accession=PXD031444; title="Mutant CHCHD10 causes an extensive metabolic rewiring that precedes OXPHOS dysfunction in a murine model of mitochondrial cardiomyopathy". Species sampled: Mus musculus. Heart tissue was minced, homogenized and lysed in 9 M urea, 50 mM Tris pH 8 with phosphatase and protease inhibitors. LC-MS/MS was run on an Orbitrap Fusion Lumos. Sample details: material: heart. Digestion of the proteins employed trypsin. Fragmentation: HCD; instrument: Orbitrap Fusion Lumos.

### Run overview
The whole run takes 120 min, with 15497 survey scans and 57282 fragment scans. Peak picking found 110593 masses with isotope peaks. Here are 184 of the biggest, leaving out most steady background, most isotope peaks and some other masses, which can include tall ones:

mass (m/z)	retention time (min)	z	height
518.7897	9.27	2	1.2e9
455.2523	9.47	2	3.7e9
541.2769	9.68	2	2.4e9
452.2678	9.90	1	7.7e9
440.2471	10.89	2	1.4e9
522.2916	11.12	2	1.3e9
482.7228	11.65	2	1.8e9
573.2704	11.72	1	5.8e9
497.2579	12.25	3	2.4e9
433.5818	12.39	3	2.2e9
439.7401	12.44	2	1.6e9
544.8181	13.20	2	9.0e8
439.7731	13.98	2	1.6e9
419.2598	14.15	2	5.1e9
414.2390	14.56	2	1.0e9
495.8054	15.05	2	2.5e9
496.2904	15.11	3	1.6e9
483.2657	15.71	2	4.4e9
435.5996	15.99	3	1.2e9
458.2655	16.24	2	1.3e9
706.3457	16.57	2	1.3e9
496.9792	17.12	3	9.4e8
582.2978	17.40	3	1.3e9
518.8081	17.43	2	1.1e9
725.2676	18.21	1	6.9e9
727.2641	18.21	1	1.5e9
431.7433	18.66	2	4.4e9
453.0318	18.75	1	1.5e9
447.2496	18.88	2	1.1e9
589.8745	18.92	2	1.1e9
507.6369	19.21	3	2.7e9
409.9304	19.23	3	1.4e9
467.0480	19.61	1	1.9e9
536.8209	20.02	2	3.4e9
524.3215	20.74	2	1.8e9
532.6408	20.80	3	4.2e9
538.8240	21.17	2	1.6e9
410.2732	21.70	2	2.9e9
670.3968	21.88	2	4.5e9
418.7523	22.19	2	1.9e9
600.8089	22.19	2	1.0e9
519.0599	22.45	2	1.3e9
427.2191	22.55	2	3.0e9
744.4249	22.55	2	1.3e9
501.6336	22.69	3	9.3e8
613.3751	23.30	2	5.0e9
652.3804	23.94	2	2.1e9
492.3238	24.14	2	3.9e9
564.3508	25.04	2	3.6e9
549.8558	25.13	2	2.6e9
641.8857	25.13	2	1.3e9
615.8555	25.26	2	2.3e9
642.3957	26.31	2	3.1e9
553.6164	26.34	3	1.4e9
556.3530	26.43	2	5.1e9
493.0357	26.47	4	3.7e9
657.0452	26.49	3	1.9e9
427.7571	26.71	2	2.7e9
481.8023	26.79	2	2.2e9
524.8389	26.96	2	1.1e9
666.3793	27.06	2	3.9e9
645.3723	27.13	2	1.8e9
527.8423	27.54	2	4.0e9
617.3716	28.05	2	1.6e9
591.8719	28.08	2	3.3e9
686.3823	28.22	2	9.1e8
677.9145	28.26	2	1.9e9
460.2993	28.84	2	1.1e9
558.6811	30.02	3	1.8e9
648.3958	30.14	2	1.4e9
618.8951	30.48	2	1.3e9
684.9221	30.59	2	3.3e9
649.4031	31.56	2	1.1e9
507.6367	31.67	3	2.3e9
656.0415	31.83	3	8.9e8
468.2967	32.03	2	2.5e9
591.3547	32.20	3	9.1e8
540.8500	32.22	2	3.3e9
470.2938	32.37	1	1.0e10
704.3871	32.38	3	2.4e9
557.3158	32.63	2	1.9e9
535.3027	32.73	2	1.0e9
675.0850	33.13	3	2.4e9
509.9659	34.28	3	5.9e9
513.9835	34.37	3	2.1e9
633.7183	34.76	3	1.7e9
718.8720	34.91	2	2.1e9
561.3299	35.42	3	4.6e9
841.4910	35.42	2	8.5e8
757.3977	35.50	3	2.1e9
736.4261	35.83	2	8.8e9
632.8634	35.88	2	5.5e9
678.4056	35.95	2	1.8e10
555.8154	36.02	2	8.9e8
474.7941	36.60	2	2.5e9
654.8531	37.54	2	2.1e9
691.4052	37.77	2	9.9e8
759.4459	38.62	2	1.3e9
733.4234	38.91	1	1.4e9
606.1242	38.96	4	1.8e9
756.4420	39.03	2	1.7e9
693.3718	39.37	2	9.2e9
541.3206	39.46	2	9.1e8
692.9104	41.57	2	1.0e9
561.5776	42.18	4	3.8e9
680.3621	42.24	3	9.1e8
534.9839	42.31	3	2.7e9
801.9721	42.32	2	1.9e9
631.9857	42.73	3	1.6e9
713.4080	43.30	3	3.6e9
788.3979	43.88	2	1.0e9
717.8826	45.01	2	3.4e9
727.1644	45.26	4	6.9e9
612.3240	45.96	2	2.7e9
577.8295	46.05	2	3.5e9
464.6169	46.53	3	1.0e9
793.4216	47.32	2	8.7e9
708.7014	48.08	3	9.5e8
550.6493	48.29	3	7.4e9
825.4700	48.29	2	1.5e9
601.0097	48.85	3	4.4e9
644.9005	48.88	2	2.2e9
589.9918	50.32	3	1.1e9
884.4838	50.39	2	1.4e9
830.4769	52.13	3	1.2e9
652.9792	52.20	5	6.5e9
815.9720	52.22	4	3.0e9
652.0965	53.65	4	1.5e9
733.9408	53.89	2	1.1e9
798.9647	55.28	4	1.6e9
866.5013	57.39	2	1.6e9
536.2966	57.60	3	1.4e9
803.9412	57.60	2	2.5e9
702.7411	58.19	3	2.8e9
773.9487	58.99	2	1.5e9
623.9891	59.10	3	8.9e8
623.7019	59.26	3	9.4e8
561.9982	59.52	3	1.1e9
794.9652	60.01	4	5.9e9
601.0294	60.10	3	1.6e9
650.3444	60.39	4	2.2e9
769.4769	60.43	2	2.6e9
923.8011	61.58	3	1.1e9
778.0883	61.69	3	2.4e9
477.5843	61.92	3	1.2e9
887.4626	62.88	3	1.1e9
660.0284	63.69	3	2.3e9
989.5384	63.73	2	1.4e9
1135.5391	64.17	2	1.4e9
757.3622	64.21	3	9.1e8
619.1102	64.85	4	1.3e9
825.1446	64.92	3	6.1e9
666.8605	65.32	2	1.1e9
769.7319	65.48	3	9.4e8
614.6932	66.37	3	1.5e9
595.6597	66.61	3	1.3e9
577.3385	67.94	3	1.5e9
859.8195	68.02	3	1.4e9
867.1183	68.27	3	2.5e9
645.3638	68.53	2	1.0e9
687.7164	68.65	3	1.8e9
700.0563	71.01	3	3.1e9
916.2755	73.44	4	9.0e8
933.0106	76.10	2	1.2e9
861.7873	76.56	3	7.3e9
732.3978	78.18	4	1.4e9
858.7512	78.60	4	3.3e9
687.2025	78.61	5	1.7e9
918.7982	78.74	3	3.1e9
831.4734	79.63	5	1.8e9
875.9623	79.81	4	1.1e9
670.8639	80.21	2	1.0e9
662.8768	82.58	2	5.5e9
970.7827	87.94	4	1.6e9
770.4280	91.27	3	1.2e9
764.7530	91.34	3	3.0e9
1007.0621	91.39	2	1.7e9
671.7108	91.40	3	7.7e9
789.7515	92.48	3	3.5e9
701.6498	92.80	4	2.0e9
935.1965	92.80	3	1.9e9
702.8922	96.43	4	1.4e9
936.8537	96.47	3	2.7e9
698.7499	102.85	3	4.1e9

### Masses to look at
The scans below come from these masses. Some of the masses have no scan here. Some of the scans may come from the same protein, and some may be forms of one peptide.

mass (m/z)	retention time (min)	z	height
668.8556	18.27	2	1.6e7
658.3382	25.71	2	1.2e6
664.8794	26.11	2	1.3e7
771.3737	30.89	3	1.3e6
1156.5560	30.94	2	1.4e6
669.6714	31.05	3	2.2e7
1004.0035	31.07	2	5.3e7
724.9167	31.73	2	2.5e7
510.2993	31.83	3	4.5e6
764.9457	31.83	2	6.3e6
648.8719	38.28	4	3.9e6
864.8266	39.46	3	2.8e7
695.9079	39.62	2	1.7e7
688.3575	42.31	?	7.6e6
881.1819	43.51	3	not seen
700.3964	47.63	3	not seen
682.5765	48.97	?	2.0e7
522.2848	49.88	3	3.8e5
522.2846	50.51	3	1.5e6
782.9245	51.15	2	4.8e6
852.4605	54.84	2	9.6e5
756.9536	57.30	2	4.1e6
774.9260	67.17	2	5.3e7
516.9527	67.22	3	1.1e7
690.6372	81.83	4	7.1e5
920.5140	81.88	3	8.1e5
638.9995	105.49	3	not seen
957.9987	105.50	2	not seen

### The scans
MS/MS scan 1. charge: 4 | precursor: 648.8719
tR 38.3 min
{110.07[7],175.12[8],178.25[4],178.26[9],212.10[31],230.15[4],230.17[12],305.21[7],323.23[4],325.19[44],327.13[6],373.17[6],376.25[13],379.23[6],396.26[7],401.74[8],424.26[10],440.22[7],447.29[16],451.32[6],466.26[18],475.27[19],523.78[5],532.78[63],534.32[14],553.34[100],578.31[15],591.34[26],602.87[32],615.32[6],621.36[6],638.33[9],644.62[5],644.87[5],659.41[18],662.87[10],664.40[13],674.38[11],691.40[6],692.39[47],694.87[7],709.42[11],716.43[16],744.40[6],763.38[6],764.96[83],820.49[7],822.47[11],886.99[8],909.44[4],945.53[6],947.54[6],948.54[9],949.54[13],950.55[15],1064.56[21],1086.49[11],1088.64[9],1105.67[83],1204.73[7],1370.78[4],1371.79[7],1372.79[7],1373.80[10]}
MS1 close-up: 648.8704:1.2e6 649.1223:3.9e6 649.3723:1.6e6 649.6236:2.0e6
ID: AASGTK(+304.21)EDPNLVPSISNK(+304.21)R, probability 90%
Source protein: Cytochrome c oxidase subunit 5B, mitochondrial (Cox5b, P19536)
Fragment assignments:
ion	m/z
y(1)	175.12
b(3)-H2O	212.10
intact tag	305.21
internal-PNL	325.19
internal-DPN	327.13
b(6)-H2O++	401.74
internal-PNLV	424.26
internal-DPNL	440.22
b(7)-H2O++	466.26
b(7)++	475.27
b(8)-H2O++	523.78
b(8)++	532.78
y(7)++	553.34
y(8)++	602.87
b(10)++	638.33
parent-NH3++++	644.62
parent-NH3++++ isotope	644.87
y(9)++	659.41
b(11)++	694.87
y(10)++	716.43
b(12)++	744.40
y(11)++	764.96
b(6)	820.49
y(12)++	822.47
y(13)++	886.99
b(8)	1064.56
y(7)-NH3	1088.64
y(7)	1105.67
y(8)	1204.73

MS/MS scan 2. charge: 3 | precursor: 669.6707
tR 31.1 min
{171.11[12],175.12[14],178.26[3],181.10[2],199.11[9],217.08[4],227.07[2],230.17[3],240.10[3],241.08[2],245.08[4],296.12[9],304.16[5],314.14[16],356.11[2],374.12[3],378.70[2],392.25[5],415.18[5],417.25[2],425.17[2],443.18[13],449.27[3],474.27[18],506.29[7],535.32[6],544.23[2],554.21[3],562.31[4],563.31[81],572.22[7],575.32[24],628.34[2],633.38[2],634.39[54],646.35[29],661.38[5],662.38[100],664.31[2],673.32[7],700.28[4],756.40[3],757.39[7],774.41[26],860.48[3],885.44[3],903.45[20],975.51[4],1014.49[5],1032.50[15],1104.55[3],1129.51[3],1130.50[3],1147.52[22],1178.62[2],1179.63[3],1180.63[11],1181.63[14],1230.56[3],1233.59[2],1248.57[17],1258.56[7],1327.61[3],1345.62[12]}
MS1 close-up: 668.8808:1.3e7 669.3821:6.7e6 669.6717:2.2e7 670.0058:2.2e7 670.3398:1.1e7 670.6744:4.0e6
ID: (+304.21)-SGGGVPTDEEQATGLER, probability 99%
Source protein: Cytochrome c oxidase subunit 5B, mitochondrial (Cox5b, P19536)
Fragment assignments:
ion	m/z
internal-GL	171.11
y(1)	175.12
internal-PT-H2O	181.10
internal-PT	199.11
internal-TD	217.08
internal-DE-H2O	227.07
internal-DE	245.08
internal-PTD-H2O	296.12
y(2)	304.16
internal-PTD	314.14
internal-DEE-H2O	356.11
internal-DEE	374.12
y(7)-H2O++	378.70
b(1)	392.25
y(3)	417.25
internal-PTDE	443.18
b(2)	449.27
y(4)	474.27
b(3)	506.29
a(4)	535.32
b(4)	563.31
internal-PTDEE	572.22
y(5)	575.32
y(6)-H2O	628.34
a(5)	634.39
y(6)	646.35
b(5)	662.38
y(12)-H2O++	664.31
y(12)++	673.32
internal-PTDEEQ	700.28
y(7)-H2O	756.40
y(7)-NH3	757.39
y(7)	774.41
b(7)	860.48
y(8)-H2O	885.44
y(8)	903.45
b(8)	975.51
y(9)-H2O	1014.49
y(9)	1032.50
b(9)	1104.55
y(10)-H2O	1129.51
y(10)-NH3	1130.50
y(10)	1147.52
y(11)-H2O	1230.56
b(10)	1233.59
y(11)	1248.57
y(12)-H2O	1327.61
y(12)	1345.62

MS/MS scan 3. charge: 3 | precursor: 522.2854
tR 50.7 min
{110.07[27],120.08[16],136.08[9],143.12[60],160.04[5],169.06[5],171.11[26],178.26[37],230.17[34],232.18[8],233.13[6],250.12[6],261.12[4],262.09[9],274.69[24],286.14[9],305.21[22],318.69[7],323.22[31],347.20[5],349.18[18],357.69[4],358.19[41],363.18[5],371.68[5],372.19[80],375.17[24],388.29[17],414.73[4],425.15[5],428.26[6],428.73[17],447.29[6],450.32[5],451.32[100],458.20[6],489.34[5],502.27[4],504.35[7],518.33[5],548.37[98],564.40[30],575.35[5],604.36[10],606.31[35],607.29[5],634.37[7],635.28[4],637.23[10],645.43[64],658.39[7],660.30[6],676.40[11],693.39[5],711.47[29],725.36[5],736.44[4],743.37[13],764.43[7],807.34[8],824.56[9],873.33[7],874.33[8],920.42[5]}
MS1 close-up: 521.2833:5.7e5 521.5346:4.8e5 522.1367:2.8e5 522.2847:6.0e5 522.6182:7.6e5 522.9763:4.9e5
ID: GLDPYNM(+15.99)LPPK(+304.21), probability 95%
Source protein: Cytochrome c oxidase subunit 5B, mitochondrial (Cox5b, P19536)
Fragment assignments:
ion	m/z
Y immonium	136.08
a(2)	143.12
b(2)	171.11
y(2)++	274.69
b(3)	286.14
intact tag	305.21
y(3)++	323.22
internal-PYN	375.17
internal-YNM(+15.99)	425.15
y(1)	451.32
y(2)	548.37
internal-PYNM(+15.99)L	635.28
y(3)	645.43
b(6)	660.30
b(7)	807.34
b(8)	920.42

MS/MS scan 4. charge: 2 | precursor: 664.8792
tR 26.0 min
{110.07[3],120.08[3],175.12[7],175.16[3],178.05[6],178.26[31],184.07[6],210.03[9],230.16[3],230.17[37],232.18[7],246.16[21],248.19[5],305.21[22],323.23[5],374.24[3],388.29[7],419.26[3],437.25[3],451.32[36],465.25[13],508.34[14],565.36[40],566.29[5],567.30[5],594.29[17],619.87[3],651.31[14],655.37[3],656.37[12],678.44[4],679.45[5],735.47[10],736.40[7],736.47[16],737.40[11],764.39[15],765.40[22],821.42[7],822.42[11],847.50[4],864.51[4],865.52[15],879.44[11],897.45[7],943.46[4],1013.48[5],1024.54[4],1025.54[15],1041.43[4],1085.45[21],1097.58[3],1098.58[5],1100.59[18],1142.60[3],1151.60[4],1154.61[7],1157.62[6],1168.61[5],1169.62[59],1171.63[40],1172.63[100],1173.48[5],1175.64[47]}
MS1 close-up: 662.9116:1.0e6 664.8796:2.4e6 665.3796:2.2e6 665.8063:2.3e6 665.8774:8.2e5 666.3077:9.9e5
ID: (+304.21)-C(+57.02)EGIGGK(+304.21), probability 99%
Source protein: DnaJ homolog subfamily A member 4 (Dnaja4, Q9JMC3)
Fragment assignments:
ion	m/z
intact tag	305.21
a(1)	437.25
y(1)	451.32
b(1)	465.25
y(2)	508.34
y(3)	565.36
a(2)	566.29
b(2)	594.29
b(3)	651.31
y(4)	678.44
y(5)	735.47
a(4)	736.40
b(4)	764.39
b(5)	821.42
y(6)	864.51

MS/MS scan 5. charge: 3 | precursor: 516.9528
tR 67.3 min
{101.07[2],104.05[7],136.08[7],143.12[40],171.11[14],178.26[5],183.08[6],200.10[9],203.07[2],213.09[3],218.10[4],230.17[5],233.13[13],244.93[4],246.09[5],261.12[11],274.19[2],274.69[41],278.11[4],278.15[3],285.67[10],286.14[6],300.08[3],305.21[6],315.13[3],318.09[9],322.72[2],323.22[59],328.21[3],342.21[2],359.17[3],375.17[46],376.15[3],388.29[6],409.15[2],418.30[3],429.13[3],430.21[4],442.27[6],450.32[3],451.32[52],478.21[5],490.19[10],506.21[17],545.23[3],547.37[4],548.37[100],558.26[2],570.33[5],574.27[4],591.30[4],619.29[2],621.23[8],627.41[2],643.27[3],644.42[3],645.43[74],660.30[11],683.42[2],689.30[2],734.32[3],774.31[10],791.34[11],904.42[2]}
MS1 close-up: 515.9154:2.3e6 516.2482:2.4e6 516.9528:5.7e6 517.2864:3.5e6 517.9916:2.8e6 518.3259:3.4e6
Compared with scan 3, the neutral mass is about 16.00 Da lighter. Recurring here: scan 3's b(2), b(3), b(6), y(1), y(2), y(2)++, y(3) and y(3)++. Shifted by that mass: that scan's b(7) to 791.34, b(8) to 904.42.
ID: GLDPYNMLPPK(+304.21), probability 99%
Source protein: Cytochrome c oxidase subunit 5B, mitochondrial (Cox5b, P19536)
Fragment assignments:
ion	m/z
M immonium	104.05
Y immonium	136.08
a(2)	143.12
b(2)	171.11
internal-DP	213.09
internal-NM-CO	218.10
internal-PY-CO	233.13
internal-NM	246.09
internal-PY	261.12
y(2)++	274.69
internal-YN	278.11
b(3)	286.14
intact tag	305.21
y(3)++	323.22
internal-NML	359.17
internal-PYN	375.17
internal-DPY	376.15
internal-YNM	409.15
y(1)	451.32
internal-DPYN	490.19
internal-PYNM	506.21
y(2)	548.37
internal-PYNML	619.29
y(3)-H2O	627.41
b(6)-NH3	643.27
y(3)	645.43
b(6)	660.30
b(7)-NH3	774.31
b(7)	791.34
b(8)	904.42

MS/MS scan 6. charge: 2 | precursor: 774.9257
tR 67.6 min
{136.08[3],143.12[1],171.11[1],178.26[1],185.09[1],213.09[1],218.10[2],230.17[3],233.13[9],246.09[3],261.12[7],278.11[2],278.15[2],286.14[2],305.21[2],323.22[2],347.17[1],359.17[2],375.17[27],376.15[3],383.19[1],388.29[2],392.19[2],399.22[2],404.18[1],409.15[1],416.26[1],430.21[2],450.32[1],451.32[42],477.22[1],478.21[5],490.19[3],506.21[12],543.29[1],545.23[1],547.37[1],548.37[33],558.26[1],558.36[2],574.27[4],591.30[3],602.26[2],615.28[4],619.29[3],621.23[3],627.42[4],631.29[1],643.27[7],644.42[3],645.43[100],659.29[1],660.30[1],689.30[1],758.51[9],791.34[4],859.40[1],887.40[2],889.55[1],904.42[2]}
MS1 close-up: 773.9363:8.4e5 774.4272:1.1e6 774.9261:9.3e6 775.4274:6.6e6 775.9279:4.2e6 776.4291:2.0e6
The same neutral mass as scan 5, at another charge and at about the same time. Recurring here: scan 5's b(2), b(3), b(6), b(7), b(8), y(1), y(2) and y(3).
ID: GLDPYNMLPPK(+304.21), probability 99%
Source protein: Cytochrome c oxidase subunit 5B, mitochondrial (Cox5b, P19536)
Fragment assignments:
ion	m/z
Y immonium	136.08
a(2)	143.12
b(2)	171.11
internal-DP-CO	185.09
internal-DP	213.09
internal-NM-CO	218.10
internal-PY-CO	233.13
internal-NM	246.09
internal-PY	261.12
internal-YN	278.11
b(3)	286.14
intact tag	305.21
internal-NML	359.17
internal-PYN	375.17
internal-DPY	376.15
b(4)	383.19
internal-YNM	409.15
y(1)	451.32
internal-DPYN	490.19
internal-PYNM	506.21
y(2)	548.37
internal-PYNML	619.29
y(3)-H2O	627.42
b(6)-NH3	643.27
y(3)	645.43
b(6)	660.30
y(4)	758.51
b(7)	791.34
b(8)-NH3	887.40
y(5)	889.55
b(8)	904.42

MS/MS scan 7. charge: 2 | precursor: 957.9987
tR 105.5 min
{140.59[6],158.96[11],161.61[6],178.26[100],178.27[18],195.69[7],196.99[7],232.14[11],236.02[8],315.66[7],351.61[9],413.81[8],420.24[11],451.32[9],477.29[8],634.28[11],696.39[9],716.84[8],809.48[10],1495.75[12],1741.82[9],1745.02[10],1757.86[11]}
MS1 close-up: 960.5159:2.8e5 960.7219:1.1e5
ID: (+304.21)-DYLLLVMEATDDGR, probability 90%
Source protein: Adipocyte plasma membrane-associated protein (Apmap, Q9D7N9)
Fragment assignments:
ion	m/z
y(2)	232.14
b(1)	420.24
y(6)	634.28
b(3)	696.39
b(4)	809.48
y(13)	1495.75

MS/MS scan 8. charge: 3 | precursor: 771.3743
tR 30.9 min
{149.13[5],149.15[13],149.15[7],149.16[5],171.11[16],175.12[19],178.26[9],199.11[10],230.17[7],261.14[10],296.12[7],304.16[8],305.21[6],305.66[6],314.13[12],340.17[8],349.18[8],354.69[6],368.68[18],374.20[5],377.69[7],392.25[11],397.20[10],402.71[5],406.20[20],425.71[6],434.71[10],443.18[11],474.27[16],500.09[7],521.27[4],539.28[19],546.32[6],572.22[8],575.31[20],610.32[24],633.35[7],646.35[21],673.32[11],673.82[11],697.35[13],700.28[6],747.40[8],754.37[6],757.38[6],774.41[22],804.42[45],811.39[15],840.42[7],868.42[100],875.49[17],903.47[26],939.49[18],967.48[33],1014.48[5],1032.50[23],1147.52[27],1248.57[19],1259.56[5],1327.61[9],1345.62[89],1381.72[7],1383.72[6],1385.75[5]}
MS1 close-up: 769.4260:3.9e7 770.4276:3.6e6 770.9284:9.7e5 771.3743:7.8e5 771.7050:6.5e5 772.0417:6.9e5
Relative to scan 2, this peptide measures about 305.11 Da heavier. Shared peaks include scan 2's y(5), y(6), y(7), y(9), y(10), y(11), y(12) and y(12)++. Moved by the same mass: that scan's b(2) to 754.37 (b(5) here), b(3) to 811.39 (b(6) here), b(4) to 868.42 (b(7) here), b(5) to 967.48 (b(8) here).
ID: (+304.21)-SM(+15.99)ASGGGVPTDEEQATGLER, probability 99%
Source protein: Cytochrome c oxidase subunit 5B, mitochondrial (Cox5b, P19536)
Fragment assignments:
ion	m/z
internal-GL	171.11
y(1)	175.12
internal-PT	199.11
internal-PTD-H2O	296.12
y(2)	304.16
intact tag	305.21
internal-PTD	314.13
b(1)	392.25
internal-PTDE	443.18
y(4)	474.27
b(2)-H2O	521.27
b(2)	539.28
b(3)-CH4SO	546.32
internal-PTDEE	572.22
y(5)	575.31
b(3)	610.32
b(4)-CH4SO	633.35
y(6)	646.35
y(12)++	673.32
y(12)++ isotope	673.82
b(4)	697.35
internal-PTDEEQ	700.28
b(6)-CH4SO	747.40
b(5)	754.37
y(7)-NH3	757.38
y(7)	774.41
b(7)-CH4SO	804.42
b(6)	811.39
a(7)	840.42
b(7)	868.42
a(8)	939.49
b(8)	967.48
y(9)-H2O	1014.48
y(9)	1032.50
y(10)	1147.52
y(11)	1248.57
y(12)-H2O	1327.61
y(12)	1345.62

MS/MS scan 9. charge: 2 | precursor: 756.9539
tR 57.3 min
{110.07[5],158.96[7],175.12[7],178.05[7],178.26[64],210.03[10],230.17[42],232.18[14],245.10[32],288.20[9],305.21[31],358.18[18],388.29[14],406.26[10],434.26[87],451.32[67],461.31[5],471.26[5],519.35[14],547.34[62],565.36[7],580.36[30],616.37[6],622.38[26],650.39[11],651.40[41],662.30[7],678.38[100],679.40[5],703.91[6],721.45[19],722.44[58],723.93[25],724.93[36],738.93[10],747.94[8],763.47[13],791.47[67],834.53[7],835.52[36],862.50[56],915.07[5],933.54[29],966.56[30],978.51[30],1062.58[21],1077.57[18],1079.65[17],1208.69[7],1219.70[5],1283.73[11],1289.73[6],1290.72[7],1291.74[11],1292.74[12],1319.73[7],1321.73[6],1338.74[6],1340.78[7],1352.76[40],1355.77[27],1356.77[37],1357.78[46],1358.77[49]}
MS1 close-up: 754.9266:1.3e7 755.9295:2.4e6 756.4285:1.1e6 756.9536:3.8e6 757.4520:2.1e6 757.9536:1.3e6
ID: (+304.21)-EIMIAAQ(+0.98)K(+304.21), probability 99%
Source protein: Cytochrome c oxidase subunit 5B, mitochondrial (Cox5b, P19536)
Fragment assignments:
ion	m/z
intact tag	305.21
a(1)	406.26
b(1)	434.26
y(1)	451.32
a(2)	519.35
b(2)	547.34
y(2)	580.36
a(3)	650.39
y(3)	651.40
b(3)	678.38
y(4)	722.44
parent-H2O++	747.94
a(4)	763.47
b(4)	791.47
y(5)	835.52
b(5)	862.50
b(6)	933.54
y(6)	966.56
b(7)	1062.58
y(7)	1079.65

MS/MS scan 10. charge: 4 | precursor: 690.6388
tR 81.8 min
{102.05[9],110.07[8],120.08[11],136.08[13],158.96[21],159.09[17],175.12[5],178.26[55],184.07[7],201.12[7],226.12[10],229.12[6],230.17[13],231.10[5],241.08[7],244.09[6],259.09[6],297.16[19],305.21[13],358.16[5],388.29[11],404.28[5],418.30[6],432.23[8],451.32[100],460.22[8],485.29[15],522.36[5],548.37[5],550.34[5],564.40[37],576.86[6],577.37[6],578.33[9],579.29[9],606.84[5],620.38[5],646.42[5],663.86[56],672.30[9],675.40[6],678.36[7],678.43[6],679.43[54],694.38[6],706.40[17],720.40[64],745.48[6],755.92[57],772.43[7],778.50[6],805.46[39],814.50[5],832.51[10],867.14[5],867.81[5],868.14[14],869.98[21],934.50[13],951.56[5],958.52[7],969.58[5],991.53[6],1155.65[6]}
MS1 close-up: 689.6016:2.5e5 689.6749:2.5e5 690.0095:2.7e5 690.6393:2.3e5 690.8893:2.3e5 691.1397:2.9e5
ID: (+304.21)-VIEVSHWGNIAVEENVDLK(+304.21), probability 99%
Source protein: Dolichyl-diphosphooligosaccharide--protein glycosyltransferase subunit 1 (Rpn1, Q91YQ5)
Fragment assignments:
ion	m/z
E immonium	102.05
H immonium	110.07
W immonium	159.09
internal-EV-CO	201.12
internal-EV	229.12
internal-EE-CO	231.10
internal-EE-H2O	241.08
internal-EN	244.09
internal-EE	259.09
intact tag	305.21
internal-VEE	358.16
b(1)	404.28
y(1)	451.32
b(6)++	485.29
y(2)	564.40
b(7)++	578.33
b(8)++	606.84
b(3)	646.42
b(9)++	663.86
y(3)	679.43
b(10)++	720.40
b(4)	745.48
b(11)++	755.92
y(4)	778.50
b(12)++	805.46
b(5)-H2O	814.50
b(5)	832.51
b(13)++	869.98
b(14)++	934.50
b(6)-H2O	951.56
b(6)	969.58
b(15)++	991.53
b(7)	1155.65

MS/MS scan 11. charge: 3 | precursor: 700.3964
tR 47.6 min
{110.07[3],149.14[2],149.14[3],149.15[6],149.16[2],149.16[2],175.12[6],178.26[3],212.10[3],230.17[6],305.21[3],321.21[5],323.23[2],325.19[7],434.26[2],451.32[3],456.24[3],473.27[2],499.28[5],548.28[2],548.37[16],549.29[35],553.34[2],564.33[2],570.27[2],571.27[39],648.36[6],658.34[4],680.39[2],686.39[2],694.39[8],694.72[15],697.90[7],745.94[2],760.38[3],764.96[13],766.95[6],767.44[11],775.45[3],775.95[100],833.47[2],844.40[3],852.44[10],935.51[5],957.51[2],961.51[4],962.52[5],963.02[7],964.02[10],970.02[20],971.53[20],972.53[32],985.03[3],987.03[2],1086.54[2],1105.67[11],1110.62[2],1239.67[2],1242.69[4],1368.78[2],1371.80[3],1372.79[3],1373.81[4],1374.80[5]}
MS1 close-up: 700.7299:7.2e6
ID: (+304.21)-EDPNLVPSISNK(+304.21)R, carrying a sodium ion in place of a proton (+21.982 Da) at an undetermined site, probability 25%
Source protein: Cytochrome c oxidase subunit 5B, mitochondrial (Cox5b, P19536), if the peptide is right
Fragment assignments:
ion	m/z
y(1)	175.12
intact tag	305.21
internal-PNL	325.19
b(1)	434.26
y(7)++	553.34
b(2)	571.27
parent-H2O+++	694.39
parent-NH3+++	694.72
y(11)++	764.96
y(12)++	833.47
y(7)	1105.67

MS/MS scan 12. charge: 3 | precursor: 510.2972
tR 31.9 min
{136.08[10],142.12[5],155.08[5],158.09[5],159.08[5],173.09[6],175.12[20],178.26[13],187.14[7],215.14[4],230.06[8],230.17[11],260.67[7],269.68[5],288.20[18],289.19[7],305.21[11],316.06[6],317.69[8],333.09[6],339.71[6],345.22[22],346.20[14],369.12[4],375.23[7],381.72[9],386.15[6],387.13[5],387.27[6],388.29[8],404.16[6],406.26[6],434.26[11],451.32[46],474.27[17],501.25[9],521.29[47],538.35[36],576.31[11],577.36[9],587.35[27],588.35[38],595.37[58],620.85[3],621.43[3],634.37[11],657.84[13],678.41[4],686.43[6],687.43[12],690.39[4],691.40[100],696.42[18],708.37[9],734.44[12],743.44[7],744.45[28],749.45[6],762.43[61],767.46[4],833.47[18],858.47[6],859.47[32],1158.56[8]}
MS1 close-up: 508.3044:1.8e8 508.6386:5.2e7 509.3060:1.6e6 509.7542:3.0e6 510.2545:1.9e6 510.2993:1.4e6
ID: (+304.21)-TDLGAATGSK(+304.21), probability 90%
Source protein: H/ACA ribonucleoprotein complex subunit 2 (Nhp2, Q9CRB2)
Fragment assignments:
ion	m/z
internal-AT-H2O	155.08
internal-TG	159.08
internal-AT	173.09
y(2)-H2O++	260.67
y(2)++	269.68
y(3)-H2O++	289.19
intact tag	305.21
y(4)-H2O++	339.71
y(5)-H2O++	375.23
b(1)	406.26
y(1)	451.32
b(2)	521.29
y(2)	538.35
y(3)-H2O	577.36
y(3)	595.37
b(3)	634.37
y(4)-H2O	678.41
b(4)	691.40
y(4)	696.42
a(5)	734.44
y(5)-H2O	749.45
b(5)	762.43
y(5)	767.46
b(6)	833.47

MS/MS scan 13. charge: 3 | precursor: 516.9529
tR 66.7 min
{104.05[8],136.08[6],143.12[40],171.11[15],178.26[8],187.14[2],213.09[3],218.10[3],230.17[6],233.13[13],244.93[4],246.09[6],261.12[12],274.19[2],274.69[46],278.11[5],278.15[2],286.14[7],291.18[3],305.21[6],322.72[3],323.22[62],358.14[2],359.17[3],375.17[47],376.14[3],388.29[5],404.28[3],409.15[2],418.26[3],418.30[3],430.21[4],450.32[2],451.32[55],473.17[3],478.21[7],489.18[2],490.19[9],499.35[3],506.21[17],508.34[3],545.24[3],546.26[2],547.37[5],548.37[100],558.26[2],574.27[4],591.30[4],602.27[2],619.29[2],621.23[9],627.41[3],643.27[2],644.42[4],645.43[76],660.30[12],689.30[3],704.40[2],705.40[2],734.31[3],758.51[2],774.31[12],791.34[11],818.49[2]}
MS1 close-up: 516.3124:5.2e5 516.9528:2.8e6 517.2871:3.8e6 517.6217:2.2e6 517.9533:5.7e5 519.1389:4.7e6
The same neutral mass as scan 6, in a different charge state. Recurring here: scan 6's b(2), b(3), b(6), b(7), y(1), y(2), y(3) and y(4).
ID: GLDPYNMLPPK(+304.21), probability 99%
Source protein: Cytochrome c oxidase subunit 5B, mitochondrial (Cox5b, P19536)
Fragment assignments:
ion	m/z
M immonium	104.05
Y immonium	136.08
a(2)	143.12
b(2)	171.11
internal-DP	213.09
internal-NM-CO	218.10
internal-PY-CO	233.13
internal-NM	246.09
internal-PY	261.12
y(2)++	274.69
internal-YN	278.11
b(3)	286.14
intact tag	305.21
y(3)++	323.22
internal-NML	359.17
internal-PYN	375.17
internal-YNM	409.15
y(1)	451.32
internal-DPYN	490.19
internal-PYNM	506.21
b(5)	546.26
y(2)	548.37
internal-PYNML	619.29
y(3)-H2O	627.41
b(6)-NH3	643.27
y(3)	645.43
b(6)	660.30
y(4)	758.51
b(7)-NH3	774.31
b(7)	791.34

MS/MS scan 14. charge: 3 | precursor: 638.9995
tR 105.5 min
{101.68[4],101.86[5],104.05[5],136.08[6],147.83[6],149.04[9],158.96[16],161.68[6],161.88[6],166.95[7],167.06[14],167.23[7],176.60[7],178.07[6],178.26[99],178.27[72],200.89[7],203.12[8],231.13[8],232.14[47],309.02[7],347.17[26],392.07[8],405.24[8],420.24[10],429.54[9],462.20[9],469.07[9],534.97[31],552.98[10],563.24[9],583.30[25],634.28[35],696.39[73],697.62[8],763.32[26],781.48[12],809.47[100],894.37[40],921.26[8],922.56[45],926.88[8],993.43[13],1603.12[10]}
Same neutral mass as scan 7, at another charge and at about the same time. Recurring here: that scan's b(1), b(3), b(4), y(2) and y(6).
ID: (+304.21)-DYLLLVMEATDDGR, probability 99%
Source protein: Adipocyte plasma membrane-associated protein (Apmap, Q9D7N9)
Fragment assignments:
ion	m/z
M immonium	104.05
Y immonium	136.08
y(2)	232.14
y(3)	347.17
b(1)	420.24
y(4)	462.20
y(5)	563.24
b(2)	583.30
y(6)	634.28
b(3)	696.39
y(7)	763.32
a(4)	781.48
b(4)	809.47
y(8)	894.37
b(5)	922.56
y(9)	993.43

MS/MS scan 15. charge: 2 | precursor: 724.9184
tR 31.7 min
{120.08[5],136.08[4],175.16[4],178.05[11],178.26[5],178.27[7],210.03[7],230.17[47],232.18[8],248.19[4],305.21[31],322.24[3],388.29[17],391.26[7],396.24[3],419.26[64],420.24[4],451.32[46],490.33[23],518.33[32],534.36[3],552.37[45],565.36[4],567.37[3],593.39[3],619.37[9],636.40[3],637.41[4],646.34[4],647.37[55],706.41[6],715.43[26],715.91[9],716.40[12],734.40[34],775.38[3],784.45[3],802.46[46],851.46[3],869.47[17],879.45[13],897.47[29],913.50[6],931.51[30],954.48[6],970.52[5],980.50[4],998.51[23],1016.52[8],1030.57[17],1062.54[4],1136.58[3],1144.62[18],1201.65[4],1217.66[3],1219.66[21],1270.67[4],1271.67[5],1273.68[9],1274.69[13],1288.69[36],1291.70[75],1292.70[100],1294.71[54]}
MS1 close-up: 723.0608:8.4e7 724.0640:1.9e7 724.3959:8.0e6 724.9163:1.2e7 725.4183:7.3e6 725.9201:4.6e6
ID: (+304.21)-NVESYTK(+304.21), probability 99%
Source protein: Dolichyl-diphosphooligosaccharide--protein glycosyltransferase subunit 1 (Rpn1, Q91YQ5)
Fragment assignments:
ion	m/z
Y immonium	136.08
intact tag	305.21
a(1)	391.26
b(1)	419.26
y(1)	451.32
a(2)	490.33
b(2)	518.33
y(2)-H2O	534.36
y(2)	552.37
a(3)	619.37
b(3)	647.37
a(4)	706.41
y(3)	715.43
parent-H2O++	715.91
parent-NH3++	716.40
b(4)	734.40
y(4)-H2O	784.45
y(4)	802.46
a(5)	869.47
b(5)-H2O	879.45
b(5)	897.47
y(5)-H2O	913.50
y(5)	931.51
a(6)	970.52
b(6)-H2O	980.50
b(6)	998.51
y(6)	1030.57

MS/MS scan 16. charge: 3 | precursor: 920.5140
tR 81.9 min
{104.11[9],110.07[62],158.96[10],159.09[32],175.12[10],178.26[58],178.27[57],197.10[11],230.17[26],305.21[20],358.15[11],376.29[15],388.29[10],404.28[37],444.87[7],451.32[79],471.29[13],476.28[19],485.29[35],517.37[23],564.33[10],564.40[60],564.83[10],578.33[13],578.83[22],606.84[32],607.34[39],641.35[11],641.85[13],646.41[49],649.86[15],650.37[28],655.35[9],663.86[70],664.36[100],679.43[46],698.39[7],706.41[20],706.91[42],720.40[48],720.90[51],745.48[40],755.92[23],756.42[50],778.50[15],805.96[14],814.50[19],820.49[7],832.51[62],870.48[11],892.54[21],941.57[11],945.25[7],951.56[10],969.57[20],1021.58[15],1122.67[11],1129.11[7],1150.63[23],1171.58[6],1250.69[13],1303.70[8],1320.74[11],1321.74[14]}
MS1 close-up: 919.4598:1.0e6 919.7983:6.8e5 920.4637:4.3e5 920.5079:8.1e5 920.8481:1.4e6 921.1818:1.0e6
Same neutral mass as scan 10, at another charge and at about the same time. Shared peaks include that scan's b(8)++, b(9)++, b(10)++, b(11)++, y(1), y(2), y(3) and y(4).
ID: (+304.21)-VIEVSHWGNIAVEENVDLK(+304.21), probability 99%
Source protein: Dolichyl-diphosphooligosaccharide--protein glycosyltransferase subunit 1 (Rpn1, Q91YQ5)
Fragment assignments:
ion	m/z
H immonium	110.07
W immonium	159.09
intact tag	305.21
internal-WGN	358.15
a(1)	376.29
b(1)	404.28
y(1)	451.32
b(6)-H2O++	476.28
b(6)++	485.29
b(2)	517.37
y(2)	564.40
b(7)++	578.33
b(8)++	606.84
b(8)++ isotope	607.34
b(3)	646.41
b(9)-NH3++	655.35
b(9)++	663.86
b(9)++ isotope	664.36
y(3)	679.43
b(10)++	720.40
b(10)++ isotope	720.90
b(4)	745.48
b(11)++	755.92
y(4)	778.50
b(5)-H2O	814.50
b(5)	832.51
y(5)	892.54
a(6)	941.57
b(6)-H2O	951.56
b(6)	969.57
y(6)	1021.58
y(7)	1150.63
y(9)-NH3	1303.70
y(9)	1320.74
y(9) isotope	1321.74

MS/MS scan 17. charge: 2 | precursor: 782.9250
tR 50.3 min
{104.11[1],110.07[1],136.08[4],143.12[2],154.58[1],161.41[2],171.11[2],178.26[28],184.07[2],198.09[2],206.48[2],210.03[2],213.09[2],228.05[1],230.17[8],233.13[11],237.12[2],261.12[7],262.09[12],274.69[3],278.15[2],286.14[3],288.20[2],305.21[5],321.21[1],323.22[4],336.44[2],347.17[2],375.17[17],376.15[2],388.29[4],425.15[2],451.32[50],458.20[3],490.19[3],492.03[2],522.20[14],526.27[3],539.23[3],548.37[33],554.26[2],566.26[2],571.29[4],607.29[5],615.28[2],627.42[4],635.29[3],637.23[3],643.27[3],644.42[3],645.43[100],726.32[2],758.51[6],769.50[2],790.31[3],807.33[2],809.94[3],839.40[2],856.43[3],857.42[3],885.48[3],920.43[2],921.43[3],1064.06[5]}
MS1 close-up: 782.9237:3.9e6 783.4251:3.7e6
Same neutral mass as scan 3, in a different charge state and at about the same time. Shared peaks include scan 3's b(2), b(3), b(7), b(8), y(1), y(2) and y(3).
ID: GLDPYNM(+15.99)LPPK(+304.21), probability 98%
Source protein: Cytochrome c oxidase subunit 5B, mitochondrial (Cox5b, P19536)
Fragment assignments:
ion	m/z
Y immonium	136.08
a(2)	143.12
b(2)	171.11
internal-DP	213.09
internal-PY-CO	233.13
internal-PY	261.12
internal-NM(+15.99)	262.09
b(3)	286.14
intact tag	305.21
internal-PYN	375.17
internal-DPY	376.15
internal-YNM(+15.99)	425.15
y(1)	451.32
internal-DPYN	490.19
internal-PYNM(+15.99)	522.20
y(2)	548.37
y(3)-H2O	627.42
internal-PYNM(+15.99)L	635.29
b(6)-NH3	643.27
y(3)	645.43
y(4)	758.51
b(7)-NH3	790.31
b(7)	807.33
b(8)-CH4SO	856.43
b(8)	920.43

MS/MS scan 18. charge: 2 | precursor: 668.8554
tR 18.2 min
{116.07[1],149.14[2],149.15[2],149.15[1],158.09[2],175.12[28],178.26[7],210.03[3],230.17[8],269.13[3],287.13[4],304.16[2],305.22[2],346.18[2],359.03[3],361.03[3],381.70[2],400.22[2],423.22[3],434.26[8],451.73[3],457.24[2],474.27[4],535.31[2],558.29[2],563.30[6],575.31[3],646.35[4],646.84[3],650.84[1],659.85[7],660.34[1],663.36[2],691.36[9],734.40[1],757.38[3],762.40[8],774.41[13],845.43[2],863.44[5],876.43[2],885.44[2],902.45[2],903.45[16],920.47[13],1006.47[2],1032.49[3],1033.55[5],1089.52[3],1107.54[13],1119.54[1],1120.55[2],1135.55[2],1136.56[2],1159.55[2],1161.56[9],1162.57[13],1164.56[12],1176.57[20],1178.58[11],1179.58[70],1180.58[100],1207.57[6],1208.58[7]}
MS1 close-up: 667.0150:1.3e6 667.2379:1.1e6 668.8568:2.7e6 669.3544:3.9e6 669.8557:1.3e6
Against scan 2, this peptide measures about 670.29 Da lighter. The peaks in common include scan 2's y(1), y(2), y(4), y(5), y(6), y(7) and y(8). Moved by the same mass: that scan's b(9) to 434.26 (b(1) here), b(10) to 563.30 (b(2) here).
ID: (+304.21)-EEQATGLER, probability 99%
Source protein: Cytochrome c oxidase subunit 5B, mitochondrial (Cox5b, P19536)
Fragment assignments:
ion	m/z
y(1)-NH3	158.09
y(1)	175.12
y(2)-NH3	287.13
y(2)	304.16
intact tag	305.22
y(3)-NH3	400.22
b(1)	434.26
y(4)-NH3	457.24
y(4)	474.27
a(2)	535.31
y(5)-NH3	558.29
b(2)	563.30
y(5)	575.31
y(6)	646.35
parent-H2O++	659.85
parent-NH3++	660.34
a(3)	663.36
b(3)	691.36
a(4)	734.40
y(7)-NH3	757.38
b(4)	762.40
y(7)	774.41
b(5)-H2O	845.43
b(5)	863.44
y(8)-H2O	885.44
b(6)-H2O	902.45
y(8)	903.45
b(6)	920.47
b(7)	1033.55

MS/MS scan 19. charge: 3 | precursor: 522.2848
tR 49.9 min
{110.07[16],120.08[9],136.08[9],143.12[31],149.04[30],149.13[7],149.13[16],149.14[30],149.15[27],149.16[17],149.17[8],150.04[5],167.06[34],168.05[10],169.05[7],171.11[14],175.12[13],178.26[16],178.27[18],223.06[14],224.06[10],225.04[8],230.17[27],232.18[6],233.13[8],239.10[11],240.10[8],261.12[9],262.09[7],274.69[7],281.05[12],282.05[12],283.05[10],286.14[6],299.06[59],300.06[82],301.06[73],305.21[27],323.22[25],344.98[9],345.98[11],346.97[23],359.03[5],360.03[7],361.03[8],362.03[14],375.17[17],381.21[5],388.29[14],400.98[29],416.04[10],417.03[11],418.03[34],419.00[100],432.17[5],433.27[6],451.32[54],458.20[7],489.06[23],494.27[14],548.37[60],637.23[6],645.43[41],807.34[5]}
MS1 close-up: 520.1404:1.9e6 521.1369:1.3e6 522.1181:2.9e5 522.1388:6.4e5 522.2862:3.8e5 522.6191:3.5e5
Same precursor as scan 3. Recurring here: that scan's b(2), b(3), b(7), y(1), y(2), y(2)++, y(3) and y(3)++.
ID: GLDPYNM(+15.99)LPPK(+304.21), probability 85%; GLDP(+15.99)YNMLPPK(+304.21), probability 10%
Source protein: Cytochrome c oxidase subunit 5B, mitochondrial (Cox5b, P19536)
Fragment assignments for the leading candidate:
ion	m/z
Y immonium	136.08
a(2)	143.12
b(2)	171.11
y(2)++	274.69
b(3)	286.14
intact tag	305.21
y(3)++	323.22
internal-PYN	375.17
y(1)	451.32
y(2)	548.37
y(3)	645.43
b(7)	807.34

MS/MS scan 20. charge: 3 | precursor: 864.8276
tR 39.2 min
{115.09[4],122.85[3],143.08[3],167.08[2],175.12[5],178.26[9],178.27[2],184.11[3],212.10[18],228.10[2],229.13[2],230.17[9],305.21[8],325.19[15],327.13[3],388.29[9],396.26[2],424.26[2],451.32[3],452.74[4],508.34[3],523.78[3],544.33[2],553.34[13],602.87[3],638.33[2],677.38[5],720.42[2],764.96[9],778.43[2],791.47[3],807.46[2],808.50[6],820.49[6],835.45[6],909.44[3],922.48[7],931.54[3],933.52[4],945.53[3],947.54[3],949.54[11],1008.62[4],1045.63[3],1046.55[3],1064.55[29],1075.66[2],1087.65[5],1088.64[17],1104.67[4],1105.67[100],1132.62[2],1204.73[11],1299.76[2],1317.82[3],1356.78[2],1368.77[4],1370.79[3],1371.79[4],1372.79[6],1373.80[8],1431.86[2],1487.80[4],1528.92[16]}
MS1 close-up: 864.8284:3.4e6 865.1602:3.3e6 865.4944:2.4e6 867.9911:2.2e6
The same neutral mass as scan 1, at another charge. Recurring here: scan 1's b(8), b(10)++, y(1), y(7), y(7)++, y(8), y(8)++ and y(11)++.
ID: AASGTK(+304.21)EDPNLVPSISNK(+304.21)R, probability 99%
Source protein: Cytochrome c oxidase subunit 5B, mitochondrial (Cox5b, P19536)
Fragment assignments:
ion	m/z
a(2)	115.09
b(2)	143.08
y(1)	175.12
b(3)-H2O	212.10
intact tag	305.21
internal-PNL	325.19
internal-DPN	327.13
internal-PNLV	424.26
b(8)-H2O++	523.78
y(7)-H2O++	544.33
y(7)++	553.34
y(8)++	602.87
b(10)++	638.33
internal-K(+304.21)ED	677.38
internal-GTK(+304.21)E	720.42
y(11)++	764.96
internal-TK(+304.21)ED	778.43
y(4)-NH3	791.47
y(4)	808.50
b(6)	820.49
b(7)	949.54
y(6)	1008.62
b(8)-H2O	1046.55
b(8)	1064.55
y(7)-H2O	1087.65
y(7)-NH3	1088.64
y(7)	1105.67
y(8)	1204.73
y(9)	1317.82
y(10)	1431.86
b(12)	1487.80
y(11)	1528.92

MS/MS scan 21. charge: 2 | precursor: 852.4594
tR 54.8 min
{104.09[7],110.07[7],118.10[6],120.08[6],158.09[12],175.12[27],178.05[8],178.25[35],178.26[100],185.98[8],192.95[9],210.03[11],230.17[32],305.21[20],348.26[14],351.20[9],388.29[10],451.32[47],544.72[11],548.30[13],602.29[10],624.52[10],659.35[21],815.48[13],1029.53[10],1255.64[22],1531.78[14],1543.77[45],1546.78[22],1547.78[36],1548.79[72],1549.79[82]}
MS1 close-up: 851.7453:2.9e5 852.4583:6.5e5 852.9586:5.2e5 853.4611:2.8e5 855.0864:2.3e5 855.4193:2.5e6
ID: unknown

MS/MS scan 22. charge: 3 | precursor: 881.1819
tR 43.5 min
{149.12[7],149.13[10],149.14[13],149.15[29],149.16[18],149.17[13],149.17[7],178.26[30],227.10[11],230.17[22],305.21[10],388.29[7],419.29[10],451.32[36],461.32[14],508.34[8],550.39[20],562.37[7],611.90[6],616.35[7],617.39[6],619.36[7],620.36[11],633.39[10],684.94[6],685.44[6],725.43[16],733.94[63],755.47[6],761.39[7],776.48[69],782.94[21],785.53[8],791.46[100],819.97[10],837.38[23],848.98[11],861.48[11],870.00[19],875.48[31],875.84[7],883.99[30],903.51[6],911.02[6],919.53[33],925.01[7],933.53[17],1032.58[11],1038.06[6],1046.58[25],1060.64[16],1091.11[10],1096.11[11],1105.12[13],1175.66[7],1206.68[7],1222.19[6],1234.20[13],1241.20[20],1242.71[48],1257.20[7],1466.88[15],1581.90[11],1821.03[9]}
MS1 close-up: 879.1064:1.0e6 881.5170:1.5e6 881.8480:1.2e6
ID: (+304.21)-RPLRPQVVTDDGQVPEVK(+304.21), probability 90%
Source protein: Adipocyte plasma membrane-associated protein (Apmap, Q9D7N9)
Fragment assignments:
ion	m/z
internal-PE	227.10
intact tag	305.21
y(1)	451.32
b(1)	461.32
y(2)	550.39
b(8)-NH3++	617.39
b(10)-NH3++	725.43
b(10)++	733.94
y(4)	776.48
b(11)-NH3++	782.94
b(11)++	791.46
b(12)++	819.97
b(13)-NH3++	875.48
b(13)++	883.99
b(14)-NH3++	925.01
b(14)++	933.53
b(16)-NH3++	1038.06
b(16)++	1046.58
y(7)	1060.64
y(17)++	1091.11
b(17)++	1096.11
y(8)	1175.66
b(10)	1466.88
b(11)	1581.90

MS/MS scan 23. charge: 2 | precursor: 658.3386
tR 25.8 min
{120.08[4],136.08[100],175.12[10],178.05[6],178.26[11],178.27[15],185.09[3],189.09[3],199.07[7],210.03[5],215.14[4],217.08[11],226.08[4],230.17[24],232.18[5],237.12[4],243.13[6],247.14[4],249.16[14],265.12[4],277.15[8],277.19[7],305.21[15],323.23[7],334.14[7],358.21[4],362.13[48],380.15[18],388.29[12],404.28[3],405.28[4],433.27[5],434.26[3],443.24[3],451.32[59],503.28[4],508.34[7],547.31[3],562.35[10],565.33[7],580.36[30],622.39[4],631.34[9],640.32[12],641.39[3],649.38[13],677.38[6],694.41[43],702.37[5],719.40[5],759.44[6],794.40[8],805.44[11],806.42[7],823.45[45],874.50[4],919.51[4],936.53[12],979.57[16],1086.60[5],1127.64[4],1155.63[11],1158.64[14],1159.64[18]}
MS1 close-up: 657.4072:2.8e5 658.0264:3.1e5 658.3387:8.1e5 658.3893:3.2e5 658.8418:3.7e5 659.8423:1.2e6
ID: DTYLENEK(+304.21), probability 99%
Source protein: Dolichyl-diphosphooligosaccharide--protein glycosyltransferase subunit 1 (Rpn1, Q91YQ5)
Fragment assignments:
ion	m/z
Y immonium	136.08
a(2)	189.09
b(2)-H2O	199.07
internal-LE-CO	215.14
b(2)	217.08
internal-TY-CO	237.12
internal-LE	243.13
internal-YL-CO	249.16
internal-TY	265.12
internal-YL	277.15
intact tag	305.21
b(3)-H2O	362.13
b(3)	380.15
y(1)	451.32
y(2)-H2O	562.35
y(2)	580.36
y(3)-NH3	677.38
y(3)	694.41
y(4)-H2O	805.44
y(4)-NH3	806.42
y(4)	823.45
y(5)-NH3	919.51
y(5)	936.53

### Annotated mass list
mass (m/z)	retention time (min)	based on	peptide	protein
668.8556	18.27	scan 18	(+304.21)-EEQATGLER	Cox5b
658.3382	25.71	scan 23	DTYLENEK(+304.21)	Rpn1
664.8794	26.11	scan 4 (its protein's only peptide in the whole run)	(+304.21)-C(+57.02)EGIGGK(+304.21)	Dnaja4 (rests on one peptide)
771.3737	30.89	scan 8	(+304.21)-SM(+15.99)ASGGGVPTDEEQATGLER	Cox5b
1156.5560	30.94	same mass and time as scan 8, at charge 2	(+304.21)-SM(+15.99)ASGGGVPTDEEQATGLER	Cox5b
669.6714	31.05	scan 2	(+304.21)-SGGGVPTDEEQATGLER	Cox5b
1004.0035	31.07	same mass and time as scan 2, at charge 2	(+304.21)-SGGGVPTDEEQATGLER	Cox5b
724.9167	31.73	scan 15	(+304.21)-NVESYTK(+304.21)	Rpn1
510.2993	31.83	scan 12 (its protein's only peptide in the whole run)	(+304.21)-TDLGAATGSK(+304.21)	Nhp2 (rests on one peptide)
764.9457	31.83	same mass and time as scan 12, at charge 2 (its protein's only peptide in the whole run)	(+304.21)-TDLGAATGSK(+304.21)	Nhp2 (rests on one peptide)
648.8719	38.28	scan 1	AASGTK(+304.21)EDPNLVPSISNK(+304.21)R	Cox5b
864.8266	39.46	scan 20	AASGTK(+304.21)EDPNLVPSISNK(+304.21)R	Cox5b
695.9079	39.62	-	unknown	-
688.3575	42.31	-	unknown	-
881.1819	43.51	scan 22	(+304.21)-RPLRPQVVTDDGQVPEVK(+304.21)	Apmap
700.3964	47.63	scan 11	(+304.21)-EDPNLVPSISNK(+304.21)R with a sodium ion in place of a proton (+21.982 Da) (unlocalised) (only a guess)	Cox5b, if the peptide is right
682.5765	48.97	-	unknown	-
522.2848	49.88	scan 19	GLDPYNM(+15.99)LPPK(+304.21) (site uncertain)	Cox5b
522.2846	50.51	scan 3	GLDPYNM(+15.99)LPPK(+304.21)	Cox5b
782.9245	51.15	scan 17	GLDPYNM(+15.99)LPPK(+304.21)	Cox5b
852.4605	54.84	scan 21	unknown	-
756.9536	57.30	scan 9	(+304.21)-EIMIAAQ(+0.98)K(+304.21)	Cox5b
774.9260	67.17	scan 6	GLDPYNMLPPK(+304.21)	Cox5b
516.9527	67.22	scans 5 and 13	GLDPYNMLPPK(+304.21)	Cox5b
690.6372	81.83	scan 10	(+304.21)-VIEVSHWGNIAVEENVDLK(+304.21)	Rpn1
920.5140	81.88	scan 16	(+304.21)-VIEVSHWGNIAVEENVDLK(+304.21)	Rpn1
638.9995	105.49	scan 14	(+304.21)-DYLLLVMEATDDGR	Apmap
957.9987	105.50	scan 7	(+304.21)-DYLLLVMEATDDGR	Apmap

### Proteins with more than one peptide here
- Scans 1, 2, 3, 5, 6, 8, 9, 13, 17, 18, 19 and 20: 6 peptides of Cytochrome c oxidase subunit 5B, mitochondrial (Cox5b, P19536). These scans cover residues 29-86 of its 128 residues. Scan 11 may belong here too.
- Scans 7, 14 and 22: 2 peptides of Adipocyte plasma membrane-associated protein (Apmap, Q9D7N9). These scans cover residues 11-28 and 224-237 of its 415 residues.
- Scans 10, 15, 16 and 23: 3 peptides of Dolichyl-diphosphooligosaccharide--protein glycosyltransferase subunit 1 (Rpn1, Q91YQ5). These scans cover residues 182-188, 234-252 and 581-588 of its 608 residues.